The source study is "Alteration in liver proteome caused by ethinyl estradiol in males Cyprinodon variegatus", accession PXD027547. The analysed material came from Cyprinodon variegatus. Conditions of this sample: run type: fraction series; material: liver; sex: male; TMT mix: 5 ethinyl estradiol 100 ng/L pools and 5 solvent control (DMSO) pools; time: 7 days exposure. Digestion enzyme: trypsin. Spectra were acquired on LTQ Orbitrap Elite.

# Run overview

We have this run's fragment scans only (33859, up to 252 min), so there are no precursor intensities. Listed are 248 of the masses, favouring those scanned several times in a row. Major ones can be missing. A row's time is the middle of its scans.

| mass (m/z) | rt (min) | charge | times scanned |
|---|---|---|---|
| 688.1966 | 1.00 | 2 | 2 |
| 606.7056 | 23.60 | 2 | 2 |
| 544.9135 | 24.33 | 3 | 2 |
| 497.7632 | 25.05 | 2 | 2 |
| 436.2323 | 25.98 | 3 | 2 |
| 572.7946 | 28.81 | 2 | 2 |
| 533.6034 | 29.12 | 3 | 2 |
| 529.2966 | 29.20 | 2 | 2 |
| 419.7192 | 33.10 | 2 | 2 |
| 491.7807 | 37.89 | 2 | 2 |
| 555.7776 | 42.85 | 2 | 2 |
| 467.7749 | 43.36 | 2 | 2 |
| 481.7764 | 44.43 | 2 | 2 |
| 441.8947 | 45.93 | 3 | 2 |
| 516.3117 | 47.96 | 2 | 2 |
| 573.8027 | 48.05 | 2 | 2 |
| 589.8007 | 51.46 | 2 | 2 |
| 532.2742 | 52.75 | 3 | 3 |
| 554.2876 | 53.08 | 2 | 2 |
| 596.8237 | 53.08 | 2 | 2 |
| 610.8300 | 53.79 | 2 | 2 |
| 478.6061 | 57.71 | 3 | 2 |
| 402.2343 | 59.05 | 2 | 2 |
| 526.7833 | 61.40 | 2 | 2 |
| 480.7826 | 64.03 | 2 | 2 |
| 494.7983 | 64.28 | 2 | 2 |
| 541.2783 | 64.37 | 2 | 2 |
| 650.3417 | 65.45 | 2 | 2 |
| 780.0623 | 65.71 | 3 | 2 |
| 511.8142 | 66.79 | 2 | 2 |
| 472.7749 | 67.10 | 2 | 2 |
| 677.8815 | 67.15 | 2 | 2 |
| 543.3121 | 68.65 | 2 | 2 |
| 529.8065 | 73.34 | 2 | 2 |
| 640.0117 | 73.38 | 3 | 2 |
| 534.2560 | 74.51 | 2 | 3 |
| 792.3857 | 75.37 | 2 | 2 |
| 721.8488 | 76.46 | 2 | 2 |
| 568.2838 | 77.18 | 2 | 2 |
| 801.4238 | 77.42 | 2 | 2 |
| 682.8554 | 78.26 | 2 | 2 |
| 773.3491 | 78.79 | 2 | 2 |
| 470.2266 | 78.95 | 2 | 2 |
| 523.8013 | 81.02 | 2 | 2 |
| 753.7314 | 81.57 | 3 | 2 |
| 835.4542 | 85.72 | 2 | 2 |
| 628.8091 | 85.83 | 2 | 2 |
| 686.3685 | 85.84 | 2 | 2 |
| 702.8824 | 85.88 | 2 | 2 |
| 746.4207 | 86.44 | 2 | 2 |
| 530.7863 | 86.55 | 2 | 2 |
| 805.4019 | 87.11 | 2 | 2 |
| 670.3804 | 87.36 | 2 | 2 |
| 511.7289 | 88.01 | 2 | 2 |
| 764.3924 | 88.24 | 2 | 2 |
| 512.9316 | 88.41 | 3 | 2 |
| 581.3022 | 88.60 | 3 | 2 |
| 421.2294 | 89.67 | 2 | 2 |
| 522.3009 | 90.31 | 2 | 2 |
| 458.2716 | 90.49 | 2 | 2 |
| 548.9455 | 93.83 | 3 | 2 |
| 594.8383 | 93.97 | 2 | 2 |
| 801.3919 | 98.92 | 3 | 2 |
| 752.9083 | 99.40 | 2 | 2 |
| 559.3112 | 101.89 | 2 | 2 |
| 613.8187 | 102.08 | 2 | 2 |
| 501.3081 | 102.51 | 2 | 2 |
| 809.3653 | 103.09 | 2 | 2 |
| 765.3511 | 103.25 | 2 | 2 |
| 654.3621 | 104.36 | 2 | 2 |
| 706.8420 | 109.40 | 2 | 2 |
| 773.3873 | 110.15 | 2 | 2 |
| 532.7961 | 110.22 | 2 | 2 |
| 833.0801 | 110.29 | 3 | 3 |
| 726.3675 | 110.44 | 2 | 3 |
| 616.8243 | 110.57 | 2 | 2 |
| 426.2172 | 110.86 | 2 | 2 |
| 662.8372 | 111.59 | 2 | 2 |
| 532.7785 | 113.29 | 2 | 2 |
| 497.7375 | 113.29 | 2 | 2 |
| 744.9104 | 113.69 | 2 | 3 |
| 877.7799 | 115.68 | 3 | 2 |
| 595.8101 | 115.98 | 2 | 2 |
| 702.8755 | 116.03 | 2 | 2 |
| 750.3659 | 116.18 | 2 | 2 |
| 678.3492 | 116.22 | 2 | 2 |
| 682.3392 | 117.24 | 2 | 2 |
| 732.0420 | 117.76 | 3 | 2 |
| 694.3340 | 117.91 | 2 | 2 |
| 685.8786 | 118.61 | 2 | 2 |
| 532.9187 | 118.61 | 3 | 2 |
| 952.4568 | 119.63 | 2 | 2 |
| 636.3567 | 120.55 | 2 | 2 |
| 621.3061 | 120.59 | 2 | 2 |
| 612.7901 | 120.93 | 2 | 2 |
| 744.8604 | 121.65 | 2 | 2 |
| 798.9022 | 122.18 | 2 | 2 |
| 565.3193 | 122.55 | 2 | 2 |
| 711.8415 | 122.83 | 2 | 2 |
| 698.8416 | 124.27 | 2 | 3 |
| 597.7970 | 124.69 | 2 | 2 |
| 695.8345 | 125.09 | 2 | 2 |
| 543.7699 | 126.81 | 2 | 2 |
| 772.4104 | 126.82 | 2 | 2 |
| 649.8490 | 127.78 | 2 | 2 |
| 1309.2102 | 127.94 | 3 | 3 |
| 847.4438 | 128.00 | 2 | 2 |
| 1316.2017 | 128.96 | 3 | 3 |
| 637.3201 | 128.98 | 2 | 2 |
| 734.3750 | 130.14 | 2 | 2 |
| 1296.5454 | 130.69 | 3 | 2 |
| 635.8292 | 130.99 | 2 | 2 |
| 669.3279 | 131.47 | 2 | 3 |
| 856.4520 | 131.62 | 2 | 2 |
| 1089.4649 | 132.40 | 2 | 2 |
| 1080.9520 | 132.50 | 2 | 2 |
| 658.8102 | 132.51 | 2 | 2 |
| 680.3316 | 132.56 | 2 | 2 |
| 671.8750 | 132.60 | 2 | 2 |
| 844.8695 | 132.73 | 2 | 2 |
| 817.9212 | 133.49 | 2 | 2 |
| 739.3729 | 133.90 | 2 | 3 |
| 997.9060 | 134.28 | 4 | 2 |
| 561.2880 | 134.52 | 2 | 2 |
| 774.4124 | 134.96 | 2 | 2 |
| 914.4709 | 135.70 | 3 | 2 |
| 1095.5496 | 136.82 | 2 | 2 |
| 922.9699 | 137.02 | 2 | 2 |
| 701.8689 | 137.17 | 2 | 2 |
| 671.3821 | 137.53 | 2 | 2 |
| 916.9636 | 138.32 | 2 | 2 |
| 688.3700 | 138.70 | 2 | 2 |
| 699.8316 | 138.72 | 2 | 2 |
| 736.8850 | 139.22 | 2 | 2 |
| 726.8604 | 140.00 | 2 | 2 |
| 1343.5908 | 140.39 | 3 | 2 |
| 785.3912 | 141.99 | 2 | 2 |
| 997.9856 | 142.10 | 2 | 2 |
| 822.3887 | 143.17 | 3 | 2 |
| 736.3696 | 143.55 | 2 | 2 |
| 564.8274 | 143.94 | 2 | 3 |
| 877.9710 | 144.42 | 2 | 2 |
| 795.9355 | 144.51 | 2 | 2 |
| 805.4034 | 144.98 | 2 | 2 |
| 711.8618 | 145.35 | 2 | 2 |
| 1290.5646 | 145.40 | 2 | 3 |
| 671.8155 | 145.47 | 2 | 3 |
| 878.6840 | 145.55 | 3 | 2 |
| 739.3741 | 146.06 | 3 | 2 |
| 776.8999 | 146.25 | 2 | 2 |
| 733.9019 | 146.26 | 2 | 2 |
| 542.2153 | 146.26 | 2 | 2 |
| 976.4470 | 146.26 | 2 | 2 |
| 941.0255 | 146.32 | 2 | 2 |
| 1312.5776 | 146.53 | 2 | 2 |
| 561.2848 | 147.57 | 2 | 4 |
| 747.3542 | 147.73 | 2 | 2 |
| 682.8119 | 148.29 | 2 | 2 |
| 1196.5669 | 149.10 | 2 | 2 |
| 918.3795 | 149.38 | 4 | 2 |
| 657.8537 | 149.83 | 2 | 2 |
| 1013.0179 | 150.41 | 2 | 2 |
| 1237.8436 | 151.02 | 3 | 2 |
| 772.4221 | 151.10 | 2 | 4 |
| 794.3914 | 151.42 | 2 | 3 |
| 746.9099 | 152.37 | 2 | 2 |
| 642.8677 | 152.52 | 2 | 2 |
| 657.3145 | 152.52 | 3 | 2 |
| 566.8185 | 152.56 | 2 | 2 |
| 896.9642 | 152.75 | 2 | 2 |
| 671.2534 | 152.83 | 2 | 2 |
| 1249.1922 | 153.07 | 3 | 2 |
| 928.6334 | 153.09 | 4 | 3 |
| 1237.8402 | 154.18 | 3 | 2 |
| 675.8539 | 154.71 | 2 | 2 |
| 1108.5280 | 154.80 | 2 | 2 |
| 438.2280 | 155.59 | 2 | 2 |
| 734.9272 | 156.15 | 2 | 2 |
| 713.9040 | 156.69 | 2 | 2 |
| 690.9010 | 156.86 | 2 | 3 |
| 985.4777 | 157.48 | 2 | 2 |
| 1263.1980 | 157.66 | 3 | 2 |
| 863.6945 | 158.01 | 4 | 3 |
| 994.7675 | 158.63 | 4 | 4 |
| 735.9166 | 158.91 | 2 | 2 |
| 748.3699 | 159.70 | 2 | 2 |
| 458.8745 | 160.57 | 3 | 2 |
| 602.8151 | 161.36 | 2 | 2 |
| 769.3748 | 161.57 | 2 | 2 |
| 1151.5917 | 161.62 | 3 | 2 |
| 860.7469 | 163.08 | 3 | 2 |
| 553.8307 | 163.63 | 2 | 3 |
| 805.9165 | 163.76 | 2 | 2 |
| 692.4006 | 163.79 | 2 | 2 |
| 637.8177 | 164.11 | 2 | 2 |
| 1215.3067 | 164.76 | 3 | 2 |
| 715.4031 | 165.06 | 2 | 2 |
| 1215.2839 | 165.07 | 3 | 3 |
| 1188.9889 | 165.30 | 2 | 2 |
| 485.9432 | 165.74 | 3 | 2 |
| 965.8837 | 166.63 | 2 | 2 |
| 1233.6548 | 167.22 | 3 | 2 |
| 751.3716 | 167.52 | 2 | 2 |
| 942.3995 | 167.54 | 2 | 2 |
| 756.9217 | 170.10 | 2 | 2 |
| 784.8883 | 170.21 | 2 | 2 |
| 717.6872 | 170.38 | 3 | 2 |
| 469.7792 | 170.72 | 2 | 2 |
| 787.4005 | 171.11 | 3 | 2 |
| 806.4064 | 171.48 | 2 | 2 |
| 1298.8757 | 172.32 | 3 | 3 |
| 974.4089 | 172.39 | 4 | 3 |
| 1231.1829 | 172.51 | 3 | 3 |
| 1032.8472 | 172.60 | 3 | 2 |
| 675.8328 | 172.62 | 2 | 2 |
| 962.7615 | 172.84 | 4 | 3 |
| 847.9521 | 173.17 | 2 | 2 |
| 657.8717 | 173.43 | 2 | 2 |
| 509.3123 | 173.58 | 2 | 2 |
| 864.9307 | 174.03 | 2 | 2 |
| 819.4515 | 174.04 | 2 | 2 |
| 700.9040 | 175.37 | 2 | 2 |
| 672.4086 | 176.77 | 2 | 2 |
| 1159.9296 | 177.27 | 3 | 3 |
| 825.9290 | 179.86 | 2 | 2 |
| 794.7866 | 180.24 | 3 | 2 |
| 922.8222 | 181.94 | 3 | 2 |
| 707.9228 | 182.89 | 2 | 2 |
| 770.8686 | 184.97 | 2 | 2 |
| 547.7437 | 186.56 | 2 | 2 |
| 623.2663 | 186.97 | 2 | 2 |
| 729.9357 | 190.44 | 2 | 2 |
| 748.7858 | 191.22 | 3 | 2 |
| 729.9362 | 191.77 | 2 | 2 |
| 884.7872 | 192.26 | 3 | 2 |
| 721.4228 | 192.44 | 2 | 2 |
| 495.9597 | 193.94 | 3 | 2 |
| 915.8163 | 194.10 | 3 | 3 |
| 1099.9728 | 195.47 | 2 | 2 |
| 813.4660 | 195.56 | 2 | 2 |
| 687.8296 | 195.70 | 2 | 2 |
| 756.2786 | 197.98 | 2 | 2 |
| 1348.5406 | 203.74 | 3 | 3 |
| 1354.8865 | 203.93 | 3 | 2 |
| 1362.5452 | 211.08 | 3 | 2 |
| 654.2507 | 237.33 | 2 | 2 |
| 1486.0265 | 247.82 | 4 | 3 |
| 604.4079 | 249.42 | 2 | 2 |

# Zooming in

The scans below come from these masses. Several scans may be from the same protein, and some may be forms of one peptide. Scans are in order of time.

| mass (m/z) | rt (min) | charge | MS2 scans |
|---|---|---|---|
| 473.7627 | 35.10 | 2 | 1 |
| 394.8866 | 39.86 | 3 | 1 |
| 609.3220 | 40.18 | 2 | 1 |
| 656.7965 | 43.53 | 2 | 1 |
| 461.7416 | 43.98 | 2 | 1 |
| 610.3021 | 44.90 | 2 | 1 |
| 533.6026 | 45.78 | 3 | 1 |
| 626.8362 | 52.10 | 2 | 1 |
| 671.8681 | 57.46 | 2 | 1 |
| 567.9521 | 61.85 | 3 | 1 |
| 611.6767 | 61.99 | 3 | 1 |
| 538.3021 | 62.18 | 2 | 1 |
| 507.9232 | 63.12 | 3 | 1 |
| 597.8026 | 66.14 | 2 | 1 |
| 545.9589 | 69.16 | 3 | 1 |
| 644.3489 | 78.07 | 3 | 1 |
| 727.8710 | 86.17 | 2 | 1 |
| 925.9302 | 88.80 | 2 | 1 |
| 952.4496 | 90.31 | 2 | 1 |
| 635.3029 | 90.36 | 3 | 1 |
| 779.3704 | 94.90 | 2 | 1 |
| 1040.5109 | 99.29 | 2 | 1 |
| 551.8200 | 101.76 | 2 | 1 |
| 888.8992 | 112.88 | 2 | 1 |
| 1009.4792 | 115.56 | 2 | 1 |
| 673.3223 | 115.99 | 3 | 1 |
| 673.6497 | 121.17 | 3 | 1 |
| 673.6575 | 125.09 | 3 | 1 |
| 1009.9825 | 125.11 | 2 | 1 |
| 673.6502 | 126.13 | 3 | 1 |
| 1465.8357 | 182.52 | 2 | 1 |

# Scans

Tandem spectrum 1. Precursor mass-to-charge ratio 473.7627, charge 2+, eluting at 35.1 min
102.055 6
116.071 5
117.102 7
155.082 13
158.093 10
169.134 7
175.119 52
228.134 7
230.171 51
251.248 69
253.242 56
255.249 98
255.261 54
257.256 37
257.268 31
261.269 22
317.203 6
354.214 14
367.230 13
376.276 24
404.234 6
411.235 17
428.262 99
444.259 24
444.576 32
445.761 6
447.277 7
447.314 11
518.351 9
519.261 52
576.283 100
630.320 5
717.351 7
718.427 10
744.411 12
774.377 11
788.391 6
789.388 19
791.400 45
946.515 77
Sequences that fit: {"(tmt)-SSDGPVR": "98%"}
Source protein: G1 to S phase transition 1 (GSPT1, A0A3Q2C9P2)
Identified fragments:
158.093 → y1-NH3
175.119 → y1
230.171 → cleaved tag
317.203 → b1
354.214 → y3-NH3
404.234 → b2
411.235 → y4-NH3
428.262 → y4
519.261 → b3
576.283 → b4
630.320 → y6
946.515 → precursor

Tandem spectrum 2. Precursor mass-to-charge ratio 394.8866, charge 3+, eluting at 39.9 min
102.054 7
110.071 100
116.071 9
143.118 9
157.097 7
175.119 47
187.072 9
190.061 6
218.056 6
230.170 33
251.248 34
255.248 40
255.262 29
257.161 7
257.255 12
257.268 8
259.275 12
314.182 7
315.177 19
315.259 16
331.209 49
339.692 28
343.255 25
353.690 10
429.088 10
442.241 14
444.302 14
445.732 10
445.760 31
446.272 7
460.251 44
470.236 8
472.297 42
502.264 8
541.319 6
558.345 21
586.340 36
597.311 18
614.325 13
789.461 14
Sequences that fit: {"(tmt)-LENHEGVR": "99%"}
Source protein: Pyruvate kinase (A0A3Q2DAL9)
Identified fragments:
102.054 → imm(E)
110.071 → imm(H)
157.097 → int. GV
175.119 → y1
187.072 → int. EG
230.170 → cleaved tag
257.161 → y2-NH3
314.182 → y3-NH3
315.259 → a1
331.209 → y3
343.255 → b1
353.690 → b4-NH3 2+
442.241 → y4-H2O
444.302 → a2
460.251 → y4
472.297 → b2
558.345 → a3
586.340 → b3
597.311 → y5

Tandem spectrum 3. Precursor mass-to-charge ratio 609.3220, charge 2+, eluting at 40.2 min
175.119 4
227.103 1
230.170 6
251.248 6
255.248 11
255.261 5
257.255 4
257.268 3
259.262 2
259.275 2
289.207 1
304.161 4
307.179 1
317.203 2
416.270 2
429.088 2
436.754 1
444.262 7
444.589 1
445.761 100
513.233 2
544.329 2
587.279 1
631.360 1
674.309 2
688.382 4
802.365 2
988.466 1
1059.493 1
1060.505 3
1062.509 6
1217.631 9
Sequences that fit: {"(tmt)-SVQSGPEER": "90%"}
Source protein: Septin-9-like (A0A3Q2DKM8)
Identified fragments:
175.119 → y1
230.170 → cleaved tag
289.207 → a1
304.161 → y2
317.203 → b1
416.270 → b2
513.233 → y4-NH3
544.329 → b3
587.279 → y5
631.360 → b4
674.309 → y6
688.382 → b5
802.365 → y7
1217.631 → precursor

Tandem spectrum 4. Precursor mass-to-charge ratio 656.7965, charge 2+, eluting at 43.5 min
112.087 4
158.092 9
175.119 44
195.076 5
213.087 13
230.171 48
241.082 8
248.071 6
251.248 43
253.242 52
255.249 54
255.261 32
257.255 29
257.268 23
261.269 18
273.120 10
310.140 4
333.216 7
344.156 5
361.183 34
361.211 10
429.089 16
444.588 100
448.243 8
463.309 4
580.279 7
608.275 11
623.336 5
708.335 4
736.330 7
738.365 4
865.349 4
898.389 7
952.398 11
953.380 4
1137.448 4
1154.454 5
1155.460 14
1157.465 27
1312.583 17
Sequences that fit: {"(tmt)-MSC(cam)QTDADR": "99%"}
Source protein: AMP deaminase (A0A3Q2EIC3)
Identified fragments:
112.087 → imm(R-NH3)
158.092 → y1-NH3
175.119 → y1
230.171 → cleaved tag
273.120 → y2-NH3
333.216 → a1
344.156 → y3-NH3
361.183 → y3
361.211 → b1
448.243 → b2
580.279 → a3
608.275 → b3
708.335 → a4
736.330 → b4
865.349 → y7
952.398 → b6
1312.583 → precursor

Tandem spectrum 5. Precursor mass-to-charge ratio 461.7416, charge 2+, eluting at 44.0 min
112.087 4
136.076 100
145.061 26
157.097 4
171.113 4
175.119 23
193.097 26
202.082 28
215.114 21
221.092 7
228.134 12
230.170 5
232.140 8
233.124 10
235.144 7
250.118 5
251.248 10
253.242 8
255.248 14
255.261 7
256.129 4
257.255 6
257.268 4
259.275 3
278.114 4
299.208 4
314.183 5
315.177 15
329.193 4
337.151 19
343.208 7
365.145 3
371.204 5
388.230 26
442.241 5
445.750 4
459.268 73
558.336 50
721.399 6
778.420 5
Sequences that fit: {"SGGYVAGVGR": "99%"}
Source protein: Regucalcin (A0A3Q2DD71)
Identified fragments:
112.087 → imm(R-NH3)
136.076 → imm(Y)
145.061 → b2
157.097 → int. GV
171.113 → int. VA
175.119 → y1
193.097 → int. GY-CO
202.082 → b3
215.114 → y2-NH3
221.092 → int. GY
228.134 → int. VAG
232.140 → y2
278.114 → int. GGY
314.183 → y3-NH3
337.151 → a4
365.145 → b4
371.204 → y4-NH3
388.230 → y4
442.241 → y5-NH3
459.268 → y5
558.336 → y6
721.399 → y7
778.420 → y8

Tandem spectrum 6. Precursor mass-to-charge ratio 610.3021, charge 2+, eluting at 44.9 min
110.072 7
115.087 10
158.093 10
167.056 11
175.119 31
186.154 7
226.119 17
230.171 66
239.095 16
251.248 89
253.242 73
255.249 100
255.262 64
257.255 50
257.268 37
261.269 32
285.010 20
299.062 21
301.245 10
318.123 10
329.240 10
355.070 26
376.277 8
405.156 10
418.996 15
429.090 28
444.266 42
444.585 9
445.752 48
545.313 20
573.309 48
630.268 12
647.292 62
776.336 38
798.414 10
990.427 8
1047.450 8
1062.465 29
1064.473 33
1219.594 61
Sequences that fit: {"(tmt)-VDEPQSC(cam)R": "99%"}
Source protein: Endoplasmic reticulum lectin (A0A3Q2DL45)
Identified fragments:
158.093 → y1-NH3
175.119 → y1
230.171 → cleaved tag
301.245 → a1
318.123 → y2-NH3
329.240 → b1
405.156 → y3-NH3
444.266 → b2
545.313 → a3
573.309 → b3
630.268 → y5-NH3
647.292 → y5
776.336 → y6
798.414 → b5
1219.594 → precursor

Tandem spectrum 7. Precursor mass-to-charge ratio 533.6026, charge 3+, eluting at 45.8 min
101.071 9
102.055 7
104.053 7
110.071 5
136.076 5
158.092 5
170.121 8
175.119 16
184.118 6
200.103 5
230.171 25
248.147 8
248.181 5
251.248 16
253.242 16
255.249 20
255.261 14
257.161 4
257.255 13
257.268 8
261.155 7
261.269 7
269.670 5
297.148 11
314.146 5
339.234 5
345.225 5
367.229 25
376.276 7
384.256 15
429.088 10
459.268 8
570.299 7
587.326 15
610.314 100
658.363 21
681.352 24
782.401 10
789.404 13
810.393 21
Sequences that fit: {"(tmt)-HQDAEMAQNAVR": "99%"}
Source protein: Catenin (cadherin-associated protein), beta 1 (A0A3Q2EGJ0)
Identified fragments:
101.071 → imm(Q)
102.055 → imm(E)
104.053 → imm(M)
110.071 → imm(H)
158.092 → y1-NH3
175.119 → y1
184.118 → b1 2+
200.103 → int. AQ
230.171 → cleaved tag
248.147 → b2 2+
257.161 → y2-NH3
297.148 → b3-NH3 2+
314.146 → int. AQN
339.234 → a1
345.225 → y3
367.229 → b1
459.268 → y4
570.299 → y5-NH3
587.326 → y5
610.314 → b3
658.363 → y6
681.352 → b4
782.401 → a5
789.404 → y7
810.393 → b5

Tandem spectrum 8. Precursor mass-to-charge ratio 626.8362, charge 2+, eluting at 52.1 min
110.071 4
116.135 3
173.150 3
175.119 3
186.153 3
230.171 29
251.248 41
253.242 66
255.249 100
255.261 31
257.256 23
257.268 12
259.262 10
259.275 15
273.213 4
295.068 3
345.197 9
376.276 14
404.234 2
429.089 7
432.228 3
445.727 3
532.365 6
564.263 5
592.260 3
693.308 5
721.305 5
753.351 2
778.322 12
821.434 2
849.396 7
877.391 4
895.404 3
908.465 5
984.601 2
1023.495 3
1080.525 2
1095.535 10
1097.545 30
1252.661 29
Sequences that fit: {"(tmt)-DSC(cam)EGVK(tmt)": "90%"}
Source protein: Follistatin-like 3 (secreted glycoprotein) (A0A3Q2DTM8)
Identified fragments:
230.171 → cleaved tag
345.197 → b1
376.276 → y1
404.234 → a2
432.228 → b2
532.365 → y3
564.263 → a3
592.260 → b3
693.308 → a4
721.305 → b4
778.322 → b5
821.434 → y5
849.396 → a6
877.391 → b6
908.465 → y6
1252.661 → precursor

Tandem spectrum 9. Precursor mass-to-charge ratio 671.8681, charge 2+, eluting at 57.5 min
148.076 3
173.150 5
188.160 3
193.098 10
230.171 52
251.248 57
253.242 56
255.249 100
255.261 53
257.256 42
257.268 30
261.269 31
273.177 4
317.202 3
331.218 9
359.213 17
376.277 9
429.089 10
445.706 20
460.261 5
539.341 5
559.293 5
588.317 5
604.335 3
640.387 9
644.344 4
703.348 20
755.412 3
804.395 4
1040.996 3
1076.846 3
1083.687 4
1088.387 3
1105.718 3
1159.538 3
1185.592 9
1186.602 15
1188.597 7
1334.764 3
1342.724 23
Sequences that fit: {"(tmt)-ETQDTYK(tmt)": "90%"}
Source protein: Desmoglein-2-like (DSG2, A0A3Q2EIL3)
Identified fragments:
230.171 → cleaved tag
331.218 → a1
359.213 → b1
376.277 → y1
460.261 → b2
539.341 → y2
588.317 → b3
640.387 → y3
703.348 → b4
755.412 → y4
804.395 → b5
1342.724 → precursor

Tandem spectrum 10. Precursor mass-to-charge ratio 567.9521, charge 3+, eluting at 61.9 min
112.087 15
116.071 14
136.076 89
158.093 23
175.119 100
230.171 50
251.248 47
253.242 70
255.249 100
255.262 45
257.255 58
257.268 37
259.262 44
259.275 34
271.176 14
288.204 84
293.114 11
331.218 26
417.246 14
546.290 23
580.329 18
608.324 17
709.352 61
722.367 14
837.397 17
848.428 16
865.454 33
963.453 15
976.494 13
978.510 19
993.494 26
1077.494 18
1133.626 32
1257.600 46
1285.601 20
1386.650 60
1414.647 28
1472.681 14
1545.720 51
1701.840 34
Sequences that fit: {"(tmt)-TNYNDRYEEIR": "99%"}
Source protein: 60S ribosomal protein L7a (A0A3Q2E8Q3)
Identified fragments:
112.087 → imm(R-NH3)
136.076 → imm(Y)
158.093 → y1-NH3
175.119 → y1
230.171 → cleaved tag
271.176 → y2-NH3
288.204 → y2
293.114 → int. YE
331.218 → b1
417.246 → y3
546.290 → y4
580.329 → a3
608.324 → b3
709.352 → y5
722.367 → b4
837.397 → b5
848.428 → y6-NH3
865.454 → y6
963.453 → y7-NH3
993.494 → b6
1077.494 → y8-NH3
1257.600 → a8
1285.601 → b8
1386.650 → a9
1414.647 → b9
1701.840 → precursor

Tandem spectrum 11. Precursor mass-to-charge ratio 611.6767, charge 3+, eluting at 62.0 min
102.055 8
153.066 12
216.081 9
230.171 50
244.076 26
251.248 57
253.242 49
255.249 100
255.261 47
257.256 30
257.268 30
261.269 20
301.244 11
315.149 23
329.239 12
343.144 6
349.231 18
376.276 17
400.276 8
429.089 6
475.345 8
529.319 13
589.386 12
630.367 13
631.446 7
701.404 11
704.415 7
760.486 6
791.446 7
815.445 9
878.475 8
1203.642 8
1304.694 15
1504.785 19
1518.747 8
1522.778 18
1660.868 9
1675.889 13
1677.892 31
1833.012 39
Sequences that fit: {"(tmt)-VAETANEEEVK(tmt)R": "99%"}
Source protein: ATP-binding cassette sub-family E member 1 (A0A3Q2D450)
Identified fragments:
102.055 → imm(E)
230.171 → cleaved tag
301.244 → a1
329.239 → b1
400.276 → b2
529.319 → b3
630.367 → b4
631.446 → y3
701.404 → b5
760.486 → y4
815.445 → b6
1203.642 → y8
1304.694 → y9
1504.785 → y11
1833.012 → precursor

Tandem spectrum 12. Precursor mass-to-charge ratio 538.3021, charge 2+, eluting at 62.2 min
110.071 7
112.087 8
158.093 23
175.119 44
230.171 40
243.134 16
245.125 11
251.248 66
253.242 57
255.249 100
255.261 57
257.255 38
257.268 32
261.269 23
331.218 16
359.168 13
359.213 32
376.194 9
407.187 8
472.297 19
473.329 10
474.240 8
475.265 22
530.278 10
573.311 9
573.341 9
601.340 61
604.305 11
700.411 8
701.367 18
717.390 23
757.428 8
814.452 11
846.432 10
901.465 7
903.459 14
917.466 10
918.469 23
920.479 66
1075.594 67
Sequences that fit: {"(tmt)-EIEVGGSR": "99%"}
Source protein: 40S ribosomal protein S7 (A0A3Q2GNI1)
Identified fragments:
112.087 → imm(R-NH3)
158.093 → y1-NH3
175.119 → y1
230.171 → cleaved tag
245.125 → y2-NH3
331.218 → a1
359.168 → y4-NH3
359.213 → b1
376.194 → y4
472.297 → b2
475.265 → y5
573.341 → a3
601.340 → b3
604.305 → y6
700.411 → b4
717.390 → y7
757.428 → b5
814.452 → b6
1075.594 → precursor

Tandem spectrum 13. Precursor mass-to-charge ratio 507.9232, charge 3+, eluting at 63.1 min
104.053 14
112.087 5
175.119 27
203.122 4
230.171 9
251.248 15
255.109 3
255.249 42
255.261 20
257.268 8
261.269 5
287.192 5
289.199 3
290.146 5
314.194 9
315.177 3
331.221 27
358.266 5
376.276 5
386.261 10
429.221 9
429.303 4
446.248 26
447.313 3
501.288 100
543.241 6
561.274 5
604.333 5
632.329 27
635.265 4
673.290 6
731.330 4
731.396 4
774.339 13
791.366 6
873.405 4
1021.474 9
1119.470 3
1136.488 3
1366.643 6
Sequences that fit: {"(tmt)-GVDMVTEDDRR": "99%"}
Source protein: Fatty acid synthase (A0A3Q2DYF7)
Identified fragments:
104.053 → imm(M)
112.087 → imm(R-NH3)
175.119 → y1
230.171 → cleaved tag
287.192 → b1
314.194 → y2-NH3
331.221 → y2
358.266 → a2
386.261 → b2
429.221 → y3-NH3
446.248 → y3
501.288 → b3
561.274 → y4
604.333 → a4
632.329 → b4
673.290 → y5-NH3
731.396 → b5
774.339 → y6-NH3
791.366 → y6
873.405 → y7-NH3
1021.474 → y8
1119.470 → y9-NH3

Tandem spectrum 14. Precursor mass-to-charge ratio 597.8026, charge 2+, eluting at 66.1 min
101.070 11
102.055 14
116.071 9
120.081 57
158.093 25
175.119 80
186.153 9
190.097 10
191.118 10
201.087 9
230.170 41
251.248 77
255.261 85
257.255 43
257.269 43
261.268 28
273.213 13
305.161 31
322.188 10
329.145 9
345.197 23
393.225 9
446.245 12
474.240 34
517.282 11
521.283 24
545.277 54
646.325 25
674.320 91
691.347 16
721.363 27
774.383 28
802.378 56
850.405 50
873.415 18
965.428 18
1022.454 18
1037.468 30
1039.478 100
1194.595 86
Sequences that fit: {"(tmt)-DEAEQAFR": "99%"}
Source protein: Fatty acid synthase (A0A3Q2DYF7)
Identified fragments:
101.070 → imm(Q)
102.055 → imm(E)
120.081 → imm(F)
158.093 → y1-NH3
175.119 → y1
201.087 → int. EA
230.170 → cleaved tag
305.161 → y2-NH3
322.188 → y2
329.145 → int. AEQ
345.197 → b1
393.225 → y3
446.245 → a2
474.240 → b2
517.282 → a3
521.283 → y4
545.277 → b3
646.325 → a4
674.320 → b4
721.363 → y6
774.383 → a5
802.378 → b5
850.405 → y7
873.415 → b6
1194.595 → precursor

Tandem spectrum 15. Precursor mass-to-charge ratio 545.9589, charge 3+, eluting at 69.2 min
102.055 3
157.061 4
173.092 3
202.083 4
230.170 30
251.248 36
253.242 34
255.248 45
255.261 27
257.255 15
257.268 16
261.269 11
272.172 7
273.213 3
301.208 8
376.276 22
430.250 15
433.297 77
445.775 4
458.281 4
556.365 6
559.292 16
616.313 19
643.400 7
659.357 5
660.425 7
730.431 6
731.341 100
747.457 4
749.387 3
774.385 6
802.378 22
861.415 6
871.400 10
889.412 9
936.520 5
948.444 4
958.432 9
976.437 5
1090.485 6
Sequences that fit: {"(tmt)-AEEGDASSNLGK(tmt)": "99%"}
Source protein: Dimethylglycine dehydrogenase, mitochondrial (A0A3Q2CYX2)
Identified fragments:
102.055 → imm(E)
202.083 → int. SN
230.170 → cleaved tag
273.213 → a1
301.208 → b1
376.276 → y1
430.250 → b2
433.297 → y2
559.292 → b3
616.313 → b4
643.400 → y4-NH3
660.425 → y4
730.431 → y5-NH3
731.341 → b5
747.457 → y5
774.385 → a6
802.378 → b6
861.415 → a7
871.400 → b7-H2O
889.412 → b7
948.444 → a8
958.432 → b8-H2O
976.437 → b8
1090.485 → b9

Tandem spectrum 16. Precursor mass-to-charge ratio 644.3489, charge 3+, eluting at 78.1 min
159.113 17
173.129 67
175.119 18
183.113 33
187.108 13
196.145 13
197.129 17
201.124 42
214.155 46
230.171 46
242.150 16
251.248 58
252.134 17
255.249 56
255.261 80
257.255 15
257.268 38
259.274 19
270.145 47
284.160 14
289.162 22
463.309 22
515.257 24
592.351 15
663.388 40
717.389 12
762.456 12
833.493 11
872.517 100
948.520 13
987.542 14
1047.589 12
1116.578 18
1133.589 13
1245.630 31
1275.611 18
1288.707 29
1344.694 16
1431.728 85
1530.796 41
Sequences that fit: {"VTSLVSVEEDK(tmt)PENR": "99%"}
Source protein: Regucalcin (A0A3Q2DD71)
Identified fragments:
159.113 → int. VS-CO
173.129 → a2
175.119 → y1
183.113 → b2-H2O
187.108 → int. VS
201.124 → b2
230.171 → cleaved tag
270.145 → b3-H2O
289.162 → y2
515.257 → y4
872.517 → y5
987.542 → y6
1116.578 → y7
1245.630 → y8
1344.694 → y9
1431.728 → y10
1530.796 → y11

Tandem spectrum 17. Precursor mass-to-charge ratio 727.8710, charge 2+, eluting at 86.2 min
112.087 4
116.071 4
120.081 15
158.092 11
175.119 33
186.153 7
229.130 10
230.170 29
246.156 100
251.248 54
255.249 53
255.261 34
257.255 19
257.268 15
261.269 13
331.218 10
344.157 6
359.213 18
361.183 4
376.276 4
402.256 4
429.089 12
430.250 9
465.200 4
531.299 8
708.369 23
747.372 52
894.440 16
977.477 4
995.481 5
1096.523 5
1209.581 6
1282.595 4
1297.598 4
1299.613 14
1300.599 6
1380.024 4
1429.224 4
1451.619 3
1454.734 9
Sequences that fit: {"(tmt)-EATTDFTVDAR": "99%"}
Source protein: Calponin-homology (CH) domain-containing protein (A0A3Q2E459)
Identified fragments:
112.087 → imm(R-NH3)
120.081 → imm(F)
158.092 → y1-NH3
175.119 → y1
229.130 → y2-NH3
230.170 → cleaved tag
246.156 → y2
331.218 → a1
344.157 → y3-NH3
359.213 → b1
361.183 → y3
402.256 → a2
430.250 → b2
465.200 → int. TTDF
531.299 → b3
708.369 → y6
747.372 → b5
894.440 → b6
977.477 → b7-H2O
995.481 → b7
1096.523 → y10
1209.581 → b9
1454.734 → precursor

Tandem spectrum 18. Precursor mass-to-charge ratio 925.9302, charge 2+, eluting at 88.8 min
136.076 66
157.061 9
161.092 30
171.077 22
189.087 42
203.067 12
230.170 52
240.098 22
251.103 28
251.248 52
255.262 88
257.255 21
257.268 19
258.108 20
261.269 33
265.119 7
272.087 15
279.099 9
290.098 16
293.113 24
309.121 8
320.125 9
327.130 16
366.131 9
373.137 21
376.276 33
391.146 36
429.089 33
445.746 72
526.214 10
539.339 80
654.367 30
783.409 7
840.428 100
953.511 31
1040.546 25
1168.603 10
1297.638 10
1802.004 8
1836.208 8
Sequences that fit: {"TSSDYEQSLGEDYK(tmt)": "99%"}
Source protein: Fatty acid synthase (A0A3Q2DYF7)
Identified fragments:
136.076 → imm(Y)
161.092 → a2
171.077 → b2-H2O
189.087 → b2
203.067 → int. SD
230.170 → cleaved tag
251.103 → int. DY-CO
258.108 → b3-H2O
265.119 → int. YE-CO
272.087 → int. SSD-H2O
279.099 → int. DY
290.098 → int. SSD
293.113 → int. YE
366.131 → int. SDY
373.137 → b4-H2O
376.276 → y1
391.146 → b4
539.339 → y2
654.367 → y3
783.409 → y4
840.428 → y5
953.511 → y6
1040.546 → y7
1168.603 → y8
1297.638 → y9

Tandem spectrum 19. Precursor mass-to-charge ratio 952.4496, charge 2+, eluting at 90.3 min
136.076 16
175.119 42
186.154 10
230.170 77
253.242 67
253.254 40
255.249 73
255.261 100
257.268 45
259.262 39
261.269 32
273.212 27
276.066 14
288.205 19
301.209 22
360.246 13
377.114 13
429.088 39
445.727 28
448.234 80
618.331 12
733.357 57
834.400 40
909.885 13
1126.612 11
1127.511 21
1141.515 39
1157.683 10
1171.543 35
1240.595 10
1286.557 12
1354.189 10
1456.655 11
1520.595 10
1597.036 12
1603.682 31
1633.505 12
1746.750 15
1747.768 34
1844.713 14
Sequences that fit: {"(tmt)-ASTEDTYSGVTDC(cam)IR": "99%"}
Source protein: Mitochondrial glutamate carrier 1 (A0A3Q2CF16)
Identified fragments:
136.076 → imm(Y)
175.119 → y1
230.170 → cleaved tag
273.212 → a1
288.205 → y2
301.209 → b1
360.246 → a2
377.114 → int. TDC(cam)
448.234 → y3
618.331 → b4
733.357 → b5
834.400 → b6
1141.515 → b9
1171.543 → y10
1240.595 → b10
1286.557 → y11
1456.655 → b12
1603.682 → y14

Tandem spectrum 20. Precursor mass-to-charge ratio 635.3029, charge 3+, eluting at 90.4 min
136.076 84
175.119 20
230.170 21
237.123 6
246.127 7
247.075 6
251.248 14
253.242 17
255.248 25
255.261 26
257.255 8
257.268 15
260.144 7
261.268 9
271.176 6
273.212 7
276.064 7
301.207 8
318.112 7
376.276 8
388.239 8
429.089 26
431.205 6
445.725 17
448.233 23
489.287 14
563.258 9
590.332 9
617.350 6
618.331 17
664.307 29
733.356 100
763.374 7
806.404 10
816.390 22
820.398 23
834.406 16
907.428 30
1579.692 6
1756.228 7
Same neutral mass as scan 19, at another charge and at about the same time. The peaks in common include that scan's b1, b4, b5, b6, y1 and y3.
Sequences that fit: {"(tmt)-ASTEDTYSGVTDC(cam)IR": "99%"}
Source protein: Mitochondrial glutamate carrier 1 (A0A3Q2CF16)
Identified fragments:
136.076 → imm(Y)
175.119 → y1
230.170 → cleaved tag
271.176 → y2-NH3
273.212 → a1
276.064 → int. DC(cam)
301.207 → b1
388.239 → b2
431.205 → y3-NH3
448.233 → y3
489.287 → b3
563.258 → y4
590.332 → a4
618.331 → b4
664.307 → y5
733.356 → b5
763.374 → y6
806.404 → a6
816.390 → b6-H2O
820.398 → y7
834.406 → b6
907.428 → y8

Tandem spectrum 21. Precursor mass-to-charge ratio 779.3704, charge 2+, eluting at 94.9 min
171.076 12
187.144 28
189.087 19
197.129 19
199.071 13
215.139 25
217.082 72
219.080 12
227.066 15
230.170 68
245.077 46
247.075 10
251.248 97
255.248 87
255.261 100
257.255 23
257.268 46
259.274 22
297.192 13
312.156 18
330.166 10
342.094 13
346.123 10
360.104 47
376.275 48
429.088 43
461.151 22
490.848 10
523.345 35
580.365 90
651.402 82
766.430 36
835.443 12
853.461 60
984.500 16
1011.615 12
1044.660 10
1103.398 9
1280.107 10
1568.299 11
Sequences that fit: {"LTDEDMSDAGFK(tmt)": "99%"}
Source protein: Dimethylglycine dehydrogenase, mitochondrial (A0A3Q2CYX2)
Identified fragments:
187.144 → a2
197.129 → b2-H2O
215.139 → b2
230.170 → cleaved tag
312.156 → b3-H2O
330.166 → b3
342.094 → int. DED-H2O
346.123 → int. TDE
360.104 → int. DED
376.275 → y1
461.151 → int. TDED
523.345 → y2
580.365 → y3
651.402 → y4
766.430 → y5
835.443 → y6-H2O
853.461 → y6
984.500 → y7

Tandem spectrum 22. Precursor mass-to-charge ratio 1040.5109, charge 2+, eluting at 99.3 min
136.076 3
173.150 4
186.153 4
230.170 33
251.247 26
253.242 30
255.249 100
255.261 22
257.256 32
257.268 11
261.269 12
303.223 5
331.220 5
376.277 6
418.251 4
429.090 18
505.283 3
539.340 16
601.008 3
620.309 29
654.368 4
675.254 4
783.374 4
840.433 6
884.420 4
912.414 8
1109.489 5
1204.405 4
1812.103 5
Relative to scan 18, this peptide measures about 229.16 Da heavier. Recurring here: that scan's y1, y2, y3 and y5. Shifted by that mass: scan 18's b2 to 418.251, b4 to 620.309.
Sequences that fit: {"(tmt)-TSSDYEQSLGEDYK(tmt)": "99%"}
Source protein: Fatty acid synthase (A0A3Q2DYF7)
Identified fragments:
136.076 → imm(Y)
230.170 → cleaved tag
303.223 → a1
331.220 → b1
376.277 → y1
418.251 → b2
505.283 → b3
539.340 → y2
620.309 → b4
654.368 → y3
783.374 → b5
840.433 → y5
884.420 → a6
912.414 → b6
1109.489 → b8-H2O

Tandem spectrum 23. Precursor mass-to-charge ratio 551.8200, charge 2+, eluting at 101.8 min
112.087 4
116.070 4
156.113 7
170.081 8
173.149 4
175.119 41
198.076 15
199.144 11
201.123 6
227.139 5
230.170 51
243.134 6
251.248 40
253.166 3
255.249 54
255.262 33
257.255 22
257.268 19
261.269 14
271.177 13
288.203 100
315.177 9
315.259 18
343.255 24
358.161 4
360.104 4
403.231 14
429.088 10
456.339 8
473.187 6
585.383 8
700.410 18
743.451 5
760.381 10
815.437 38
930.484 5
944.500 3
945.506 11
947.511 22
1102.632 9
Sequences that fit: {"(tmt)-ILEDDLR": "95%"}
Source protein: ATP-binding cassette sub-family E member 1 (A0A3Q2D450)
Identified fragments:
112.087 → imm(R-NH3)
175.119 → y1
230.170 → cleaved tag
243.134 → int. LE
271.177 → y2-NH3
288.203 → y2
315.259 → a1
343.255 → b1
358.161 → int. LED
360.104 → int. EDD
403.231 → y3
456.339 → b2
473.187 → int. LEDD
585.383 → b3
700.410 → b4
760.381 → y6
815.437 → b5
1102.632 → precursor

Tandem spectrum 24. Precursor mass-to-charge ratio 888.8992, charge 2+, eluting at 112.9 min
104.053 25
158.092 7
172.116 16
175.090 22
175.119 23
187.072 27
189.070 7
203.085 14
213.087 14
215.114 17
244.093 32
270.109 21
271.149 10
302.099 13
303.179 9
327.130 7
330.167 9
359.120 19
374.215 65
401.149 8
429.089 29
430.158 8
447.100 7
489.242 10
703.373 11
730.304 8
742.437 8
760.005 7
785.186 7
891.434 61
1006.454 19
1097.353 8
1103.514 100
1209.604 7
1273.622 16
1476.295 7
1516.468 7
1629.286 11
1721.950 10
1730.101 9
Sequences that fit: {"MADGEGLPDGMTLDAAGR": "99%"}
Source protein: Regucalcin (A0A3Q2DD71)
Identified fragments:
104.053 → imm(M)
158.092 → y1-NH3
175.090 → a2
175.119 → y1
187.072 → int. AD
189.070 → int. GM
203.085 → b2
213.087 → int. PD
215.114 → y2-NH3
244.093 → int. ADG
270.109 → int. PDG
302.099 → int. DGE
303.179 → y3
330.167 → int. TLD
359.120 → int. DGEG
374.215 → y4
401.149 → int. PDGM
489.242 → y5
703.373 → y7
891.434 → y9
1006.454 → y10
1103.514 → y11
1273.622 → y13

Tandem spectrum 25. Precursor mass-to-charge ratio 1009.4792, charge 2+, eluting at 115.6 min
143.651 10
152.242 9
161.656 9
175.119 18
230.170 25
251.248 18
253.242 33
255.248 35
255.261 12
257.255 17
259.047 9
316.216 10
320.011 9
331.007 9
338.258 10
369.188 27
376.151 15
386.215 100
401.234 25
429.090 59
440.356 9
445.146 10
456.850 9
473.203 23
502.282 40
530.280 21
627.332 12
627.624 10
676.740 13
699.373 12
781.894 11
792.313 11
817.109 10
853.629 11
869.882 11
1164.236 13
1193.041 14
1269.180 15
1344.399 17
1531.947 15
Sequences that fit: {"(tmt)-NGEPPYDLIEC(cam)DPNR": "90%"}
Source protein: Dimethylglycine dehydrogenase, mitochondrial (A0A3Q2CYX2)
Identified fragments:
175.119 → y1
230.170 → cleaved tag
316.216 → a1
369.188 → y3-NH3
376.151 → int. PYD
386.215 → y3
401.234 → b2
473.203 → int. PPYD
502.282 → a3
530.280 → b3
627.332 → b4
699.373 → int. PPYDLI

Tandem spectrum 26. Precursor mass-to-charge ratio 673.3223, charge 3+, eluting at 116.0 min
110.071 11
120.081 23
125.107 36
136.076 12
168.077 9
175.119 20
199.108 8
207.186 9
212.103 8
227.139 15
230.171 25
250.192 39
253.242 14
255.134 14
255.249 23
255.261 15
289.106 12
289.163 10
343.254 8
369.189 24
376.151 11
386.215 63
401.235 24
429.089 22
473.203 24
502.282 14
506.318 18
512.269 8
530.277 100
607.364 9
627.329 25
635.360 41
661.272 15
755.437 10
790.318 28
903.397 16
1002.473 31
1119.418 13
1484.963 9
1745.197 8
The same neutral mass as scan 25, at another charge and at about the same time. Recurring here: scan 25's b2, b3, b4, y1 and y3.
Sequences that fit: {"(tmt)-NGEPPYDLIEC(cam)DPNR": "99%"}
Source protein: Dimethylglycine dehydrogenase, mitochondrial (A0A3Q2CYX2)
Identified fragments:
136.076 → imm(Y)
175.119 → y1
212.103 → int. PN
230.171 → cleaved tag
289.163 → y2
369.189 → y3-NH3
376.151 → int. PYD
386.215 → y3
401.235 → b2
473.203 → int. PPYD
502.282 → a3
512.269 → b3-H2O
530.277 → b3
627.329 → b4
661.272 → y5
790.318 → y6
903.397 → y7
1002.473 → b7

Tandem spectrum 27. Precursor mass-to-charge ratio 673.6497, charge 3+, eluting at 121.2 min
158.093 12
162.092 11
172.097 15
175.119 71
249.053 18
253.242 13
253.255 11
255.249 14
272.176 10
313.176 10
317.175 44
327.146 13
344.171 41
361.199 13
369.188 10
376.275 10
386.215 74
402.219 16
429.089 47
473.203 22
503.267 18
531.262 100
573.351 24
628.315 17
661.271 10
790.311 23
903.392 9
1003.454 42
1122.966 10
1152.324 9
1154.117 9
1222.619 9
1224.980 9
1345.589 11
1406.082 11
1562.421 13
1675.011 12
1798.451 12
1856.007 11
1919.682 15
Against scan 26, the neutral mass is about 0.98 Da heavier. Shared peaks include scan 26's y1, y3, y5, y6 and y7. Moved by the same mass: that scan's b2 to 402.219, b3 to 531.262, b4 to 628.315, b7 to 1003.454.
Sequences that fit: {"(tmt)-N(deam)GEPPYDLIEC(cam)DPNR": "98%"}
Source protein: Dimethylglycine dehydrogenase, mitochondrial (A0A3Q2CYX2)
Identified fragments:
158.093 → y1-NH3
175.119 → y1
369.188 → y3-NH3
386.215 → y3
402.219 → b2
473.203 → int. PPYD
503.267 → a3
531.262 → b3
628.315 → b4
661.271 → y5
790.311 → y6
903.392 → y7
1003.454 → b7

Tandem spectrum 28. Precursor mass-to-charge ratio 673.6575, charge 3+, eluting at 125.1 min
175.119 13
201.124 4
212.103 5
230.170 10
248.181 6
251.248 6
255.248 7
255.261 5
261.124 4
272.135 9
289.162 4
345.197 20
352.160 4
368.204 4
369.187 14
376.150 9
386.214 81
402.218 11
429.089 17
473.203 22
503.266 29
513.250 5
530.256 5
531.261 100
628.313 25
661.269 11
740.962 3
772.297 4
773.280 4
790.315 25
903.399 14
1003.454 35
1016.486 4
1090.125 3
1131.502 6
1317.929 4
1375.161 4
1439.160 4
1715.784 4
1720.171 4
The same precursor as scan 27, but 4 min later. The peaks in common include scan 27's b3, b4, b7, y1, y3, y5, y6 and y7.
Sequences that fit: {"(tmt)-N(deam)GEPPYDLIEC(cam)DPNR": "90%"}
Source protein: Dimethylglycine dehydrogenase, mitochondrial (A0A3Q2CYX2)
Identified fragments:
175.119 → y1
212.103 → int. PN
230.170 → cleaved tag
261.124 → int. PY
272.135 → y2-NH3
289.162 → y2
345.197 → b1
368.204 → y3-H2O
369.187 → y3-NH3
376.150 → int. PYD
386.214 → y3
402.218 → b2
473.203 → int. PPYD
503.266 → a3
513.250 → b3-H2O
531.261 → b3
628.313 → b4
661.269 → y5
772.297 → y6-H2O
790.315 → y6
903.399 → y7
1003.454 → b7
1016.486 → y8
1131.502 → y9

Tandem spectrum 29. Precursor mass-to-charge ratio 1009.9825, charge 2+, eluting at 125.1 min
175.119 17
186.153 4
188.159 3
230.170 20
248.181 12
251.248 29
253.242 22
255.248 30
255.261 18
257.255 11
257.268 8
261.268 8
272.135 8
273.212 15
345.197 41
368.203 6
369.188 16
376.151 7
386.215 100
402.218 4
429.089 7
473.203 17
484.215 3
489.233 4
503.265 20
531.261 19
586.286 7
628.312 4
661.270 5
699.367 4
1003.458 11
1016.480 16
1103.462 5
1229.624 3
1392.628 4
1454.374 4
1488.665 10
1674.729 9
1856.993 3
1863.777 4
Same neutral mass as scan 28, at another charge and at about the same time. Shared peaks include that scan's b2, b3, b4, b7, y1, y3, y5 and y8.
Sequences that fit: {"(tmt)-N(deam)GEPPYDLIEC(cam)DPNR": "90%"}
Source protein: Dimethylglycine dehydrogenase, mitochondrial (A0A3Q2CYX2)
Identified fragments:
175.119 → y1
230.170 → cleaved tag
272.135 → y2-NH3
345.197 → b1
368.203 → y3-H2O
369.188 → y3-NH3
376.151 → int. PYD
386.215 → y3
402.218 → b2
473.203 → int. PPYD
484.215 → y4-NH3
489.233 → int. PYDL
503.265 → a3
531.261 → b3
586.286 → int. PPYDL
628.312 → b4
661.270 → y5
699.367 → int. PPYDLI
1003.458 → b7
1016.480 → y8
1229.624 → b9
1488.665 → y12
1674.729 → y14

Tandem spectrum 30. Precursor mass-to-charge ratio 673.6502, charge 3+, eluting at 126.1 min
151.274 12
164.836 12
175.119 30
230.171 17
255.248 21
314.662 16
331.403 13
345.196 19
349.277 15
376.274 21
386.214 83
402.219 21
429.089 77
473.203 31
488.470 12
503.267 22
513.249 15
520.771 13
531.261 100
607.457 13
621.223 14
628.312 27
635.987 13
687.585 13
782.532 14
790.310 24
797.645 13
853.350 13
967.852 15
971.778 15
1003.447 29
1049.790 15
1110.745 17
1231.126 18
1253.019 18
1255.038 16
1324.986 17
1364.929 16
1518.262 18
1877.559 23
Same precursor as scan 27, but 5 min later. Recurring here: scan 27's b2, b3, b4, b7, y1, y3 and y6.
Sequences that fit: {"(tmt)-N(deam)GEPPYDLIEC(cam)DPNR": "99%"}
Source protein: Dimethylglycine dehydrogenase, mitochondrial (A0A3Q2CYX2)
Identified fragments:
175.119 → y1
230.171 → cleaved tag
345.196 → b1
386.214 → y3
402.219 → b2
473.203 → int. PPYD
503.267 → a3
513.249 → b3-H2O
531.261 → b3
628.312 → b4
790.310 → y6
1003.447 → b7

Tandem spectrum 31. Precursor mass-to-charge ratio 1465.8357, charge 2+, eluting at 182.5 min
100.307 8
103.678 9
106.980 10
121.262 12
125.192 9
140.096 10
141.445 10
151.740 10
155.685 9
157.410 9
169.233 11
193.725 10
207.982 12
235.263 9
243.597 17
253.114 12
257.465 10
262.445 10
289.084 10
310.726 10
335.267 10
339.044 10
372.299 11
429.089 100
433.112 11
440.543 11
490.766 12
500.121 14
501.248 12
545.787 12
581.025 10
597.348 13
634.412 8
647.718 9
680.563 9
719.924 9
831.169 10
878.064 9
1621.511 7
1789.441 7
Sequences that fit: unidentified

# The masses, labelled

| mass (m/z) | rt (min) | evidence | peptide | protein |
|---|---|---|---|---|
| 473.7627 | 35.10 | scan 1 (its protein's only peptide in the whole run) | (tmt)-SSDGPVR | GSPT1 (rests on one peptide) |
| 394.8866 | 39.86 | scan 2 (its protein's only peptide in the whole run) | (tmt)-LENHEGVR | Pyruvate kinase (A0A3Q2DAL9) (rests on one peptide) |
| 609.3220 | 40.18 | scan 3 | (tmt)-SVQSGPEER | Septin-9-like (A0A3Q2DKM8) |
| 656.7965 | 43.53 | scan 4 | (tmt)-MSC(cam)QTDADR | AMP deaminase (A0A3Q2EIC3) |
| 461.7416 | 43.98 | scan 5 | SGGYVAGVGR | Regucalcin (A0A3Q2DD71) |
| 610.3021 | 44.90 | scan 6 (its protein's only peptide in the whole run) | (tmt)-VDEPQSC(cam)R | Endoplasmic reticulum lectin (A0A3Q2DL45) (rests on one peptide) |
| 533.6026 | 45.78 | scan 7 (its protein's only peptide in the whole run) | (tmt)-HQDAEMAQNAVR | Catenin (cadherin-associated protein), beta 1 (A0A3Q2EGJ0) (rests on one peptide) |
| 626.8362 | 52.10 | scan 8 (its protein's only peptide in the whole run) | (tmt)-DSC(cam)EGVK(tmt) | Follistatin-like 3 (secreted glycoprotein) (A0A3Q2DTM8) (rests on one peptide) |
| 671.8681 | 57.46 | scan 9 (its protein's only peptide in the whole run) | (tmt)-ETQDTYK(tmt) | DSG2 (rests on one peptide) |
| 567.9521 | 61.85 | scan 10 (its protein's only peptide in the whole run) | (tmt)-TNYNDRYEEIR | 60S ribosomal protein L7a (A0A3Q2E8Q3) (rests on one peptide) |
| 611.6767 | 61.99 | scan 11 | (tmt)-VAETANEEEVK(tmt)R | ATP-binding cassette sub-family E member 1 (A0A3Q2D450) |
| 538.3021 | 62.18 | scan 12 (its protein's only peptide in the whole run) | (tmt)-EIEVGGSR | 40S ribosomal protein S7 (A0A3Q2GNI1) (rests on one peptide) |
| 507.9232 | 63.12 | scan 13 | (tmt)-GVDMVTEDDRR | Fatty acid synthase (A0A3Q2DYF7) |
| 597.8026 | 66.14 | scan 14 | (tmt)-DEAEQAFR | Fatty acid synthase (A0A3Q2DYF7) |
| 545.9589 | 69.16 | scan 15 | (tmt)-AEEGDASSNLGK(tmt) | Dimethylglycine dehydrogenase, mitochondrial (A0A3Q2CYX2) |
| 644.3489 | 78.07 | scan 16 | VTSLVSVEEDK(tmt)PENR | Regucalcin (A0A3Q2DD71) |
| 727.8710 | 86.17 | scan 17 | (tmt)-EATTDFTVDAR | Calponin-homology (CH) domain-containing protein (A0A3Q2E459) |
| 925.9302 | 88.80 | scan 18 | TSSDYEQSLGEDYK(tmt) | Fatty acid synthase (A0A3Q2DYF7) |
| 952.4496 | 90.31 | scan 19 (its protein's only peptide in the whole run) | (tmt)-ASTEDTYSGVTDC(cam)IR | Mitochondrial glutamate carrier 1 (A0A3Q2CF16) (rests on one peptide) |
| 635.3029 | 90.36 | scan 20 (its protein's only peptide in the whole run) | (tmt)-ASTEDTYSGVTDC(cam)IR | Mitochondrial glutamate carrier 1 (A0A3Q2CF16) (rests on one peptide) |
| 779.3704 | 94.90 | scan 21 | LTDEDMSDAGFK(tmt) | Dimethylglycine dehydrogenase, mitochondrial (A0A3Q2CYX2) |
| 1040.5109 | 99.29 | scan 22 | (tmt)-TSSDYEQSLGEDYK(tmt) | Fatty acid synthase (A0A3Q2DYF7) |
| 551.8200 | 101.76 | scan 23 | (tmt)-ILEDDLR | ATP-binding cassette sub-family E member 1 (A0A3Q2D450) |
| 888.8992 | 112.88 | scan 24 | MADGEGLPDGMTLDAAGR | Regucalcin (A0A3Q2DD71) |
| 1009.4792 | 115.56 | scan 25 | (tmt)-NGEPPYDLIEC(cam)DPNR | Dimethylglycine dehydrogenase, mitochondrial (A0A3Q2CYX2) |
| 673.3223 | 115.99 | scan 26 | (tmt)-NGEPPYDLIEC(cam)DPNR | Dimethylglycine dehydrogenase, mitochondrial (A0A3Q2CYX2) |
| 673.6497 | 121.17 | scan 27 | (tmt)-N(deam)GEPPYDLIEC(cam)DPNR | Dimethylglycine dehydrogenase, mitochondrial (A0A3Q2CYX2) |
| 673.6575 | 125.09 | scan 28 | (tmt)-N(deam)GEPPYDLIEC(cam)DPNR | Dimethylglycine dehydrogenase, mitochondrial (A0A3Q2CYX2) |
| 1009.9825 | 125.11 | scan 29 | (tmt)-N(deam)GEPPYDLIEC(cam)DPNR | Dimethylglycine dehydrogenase, mitochondrial (A0A3Q2CYX2) |
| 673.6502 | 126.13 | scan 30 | (tmt)-N(deam)GEPPYDLIEC(cam)DPNR | Dimethylglycine dehydrogenase, mitochondrial (A0A3Q2CYX2) |
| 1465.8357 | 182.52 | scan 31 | not assigned | - |

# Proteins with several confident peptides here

- Scans 5, 16 and 24: 3 peptides of Regucalcin (A0A3Q2DD71). These scans cover residues 67-76, 88-102 and 195-212 of its 298 residues.
- Scans 11 and 23: 2 peptides of ATP-binding cassette sub-family E member 1 (A0A3Q2D450). These scans cover residues 159-165 and 333-344 of its 599 residues.
- Scans 13, 14, 18 and 22: 3 peptides of Fatty acid synthase (A0A3Q2DYF7). These scans cover residues 29-39, 1695-1702 and 2054-2067 of its 2085 residues.
- Scans 15, 21, 25, 26, 27, 28, 29 and 30: 3 peptides of Dimethylglycine dehydrogenase, mitochondrial (A0A3Q2CYX2). These scans cover residues 38-49, 422-436 and 649-660 of its 870 residues.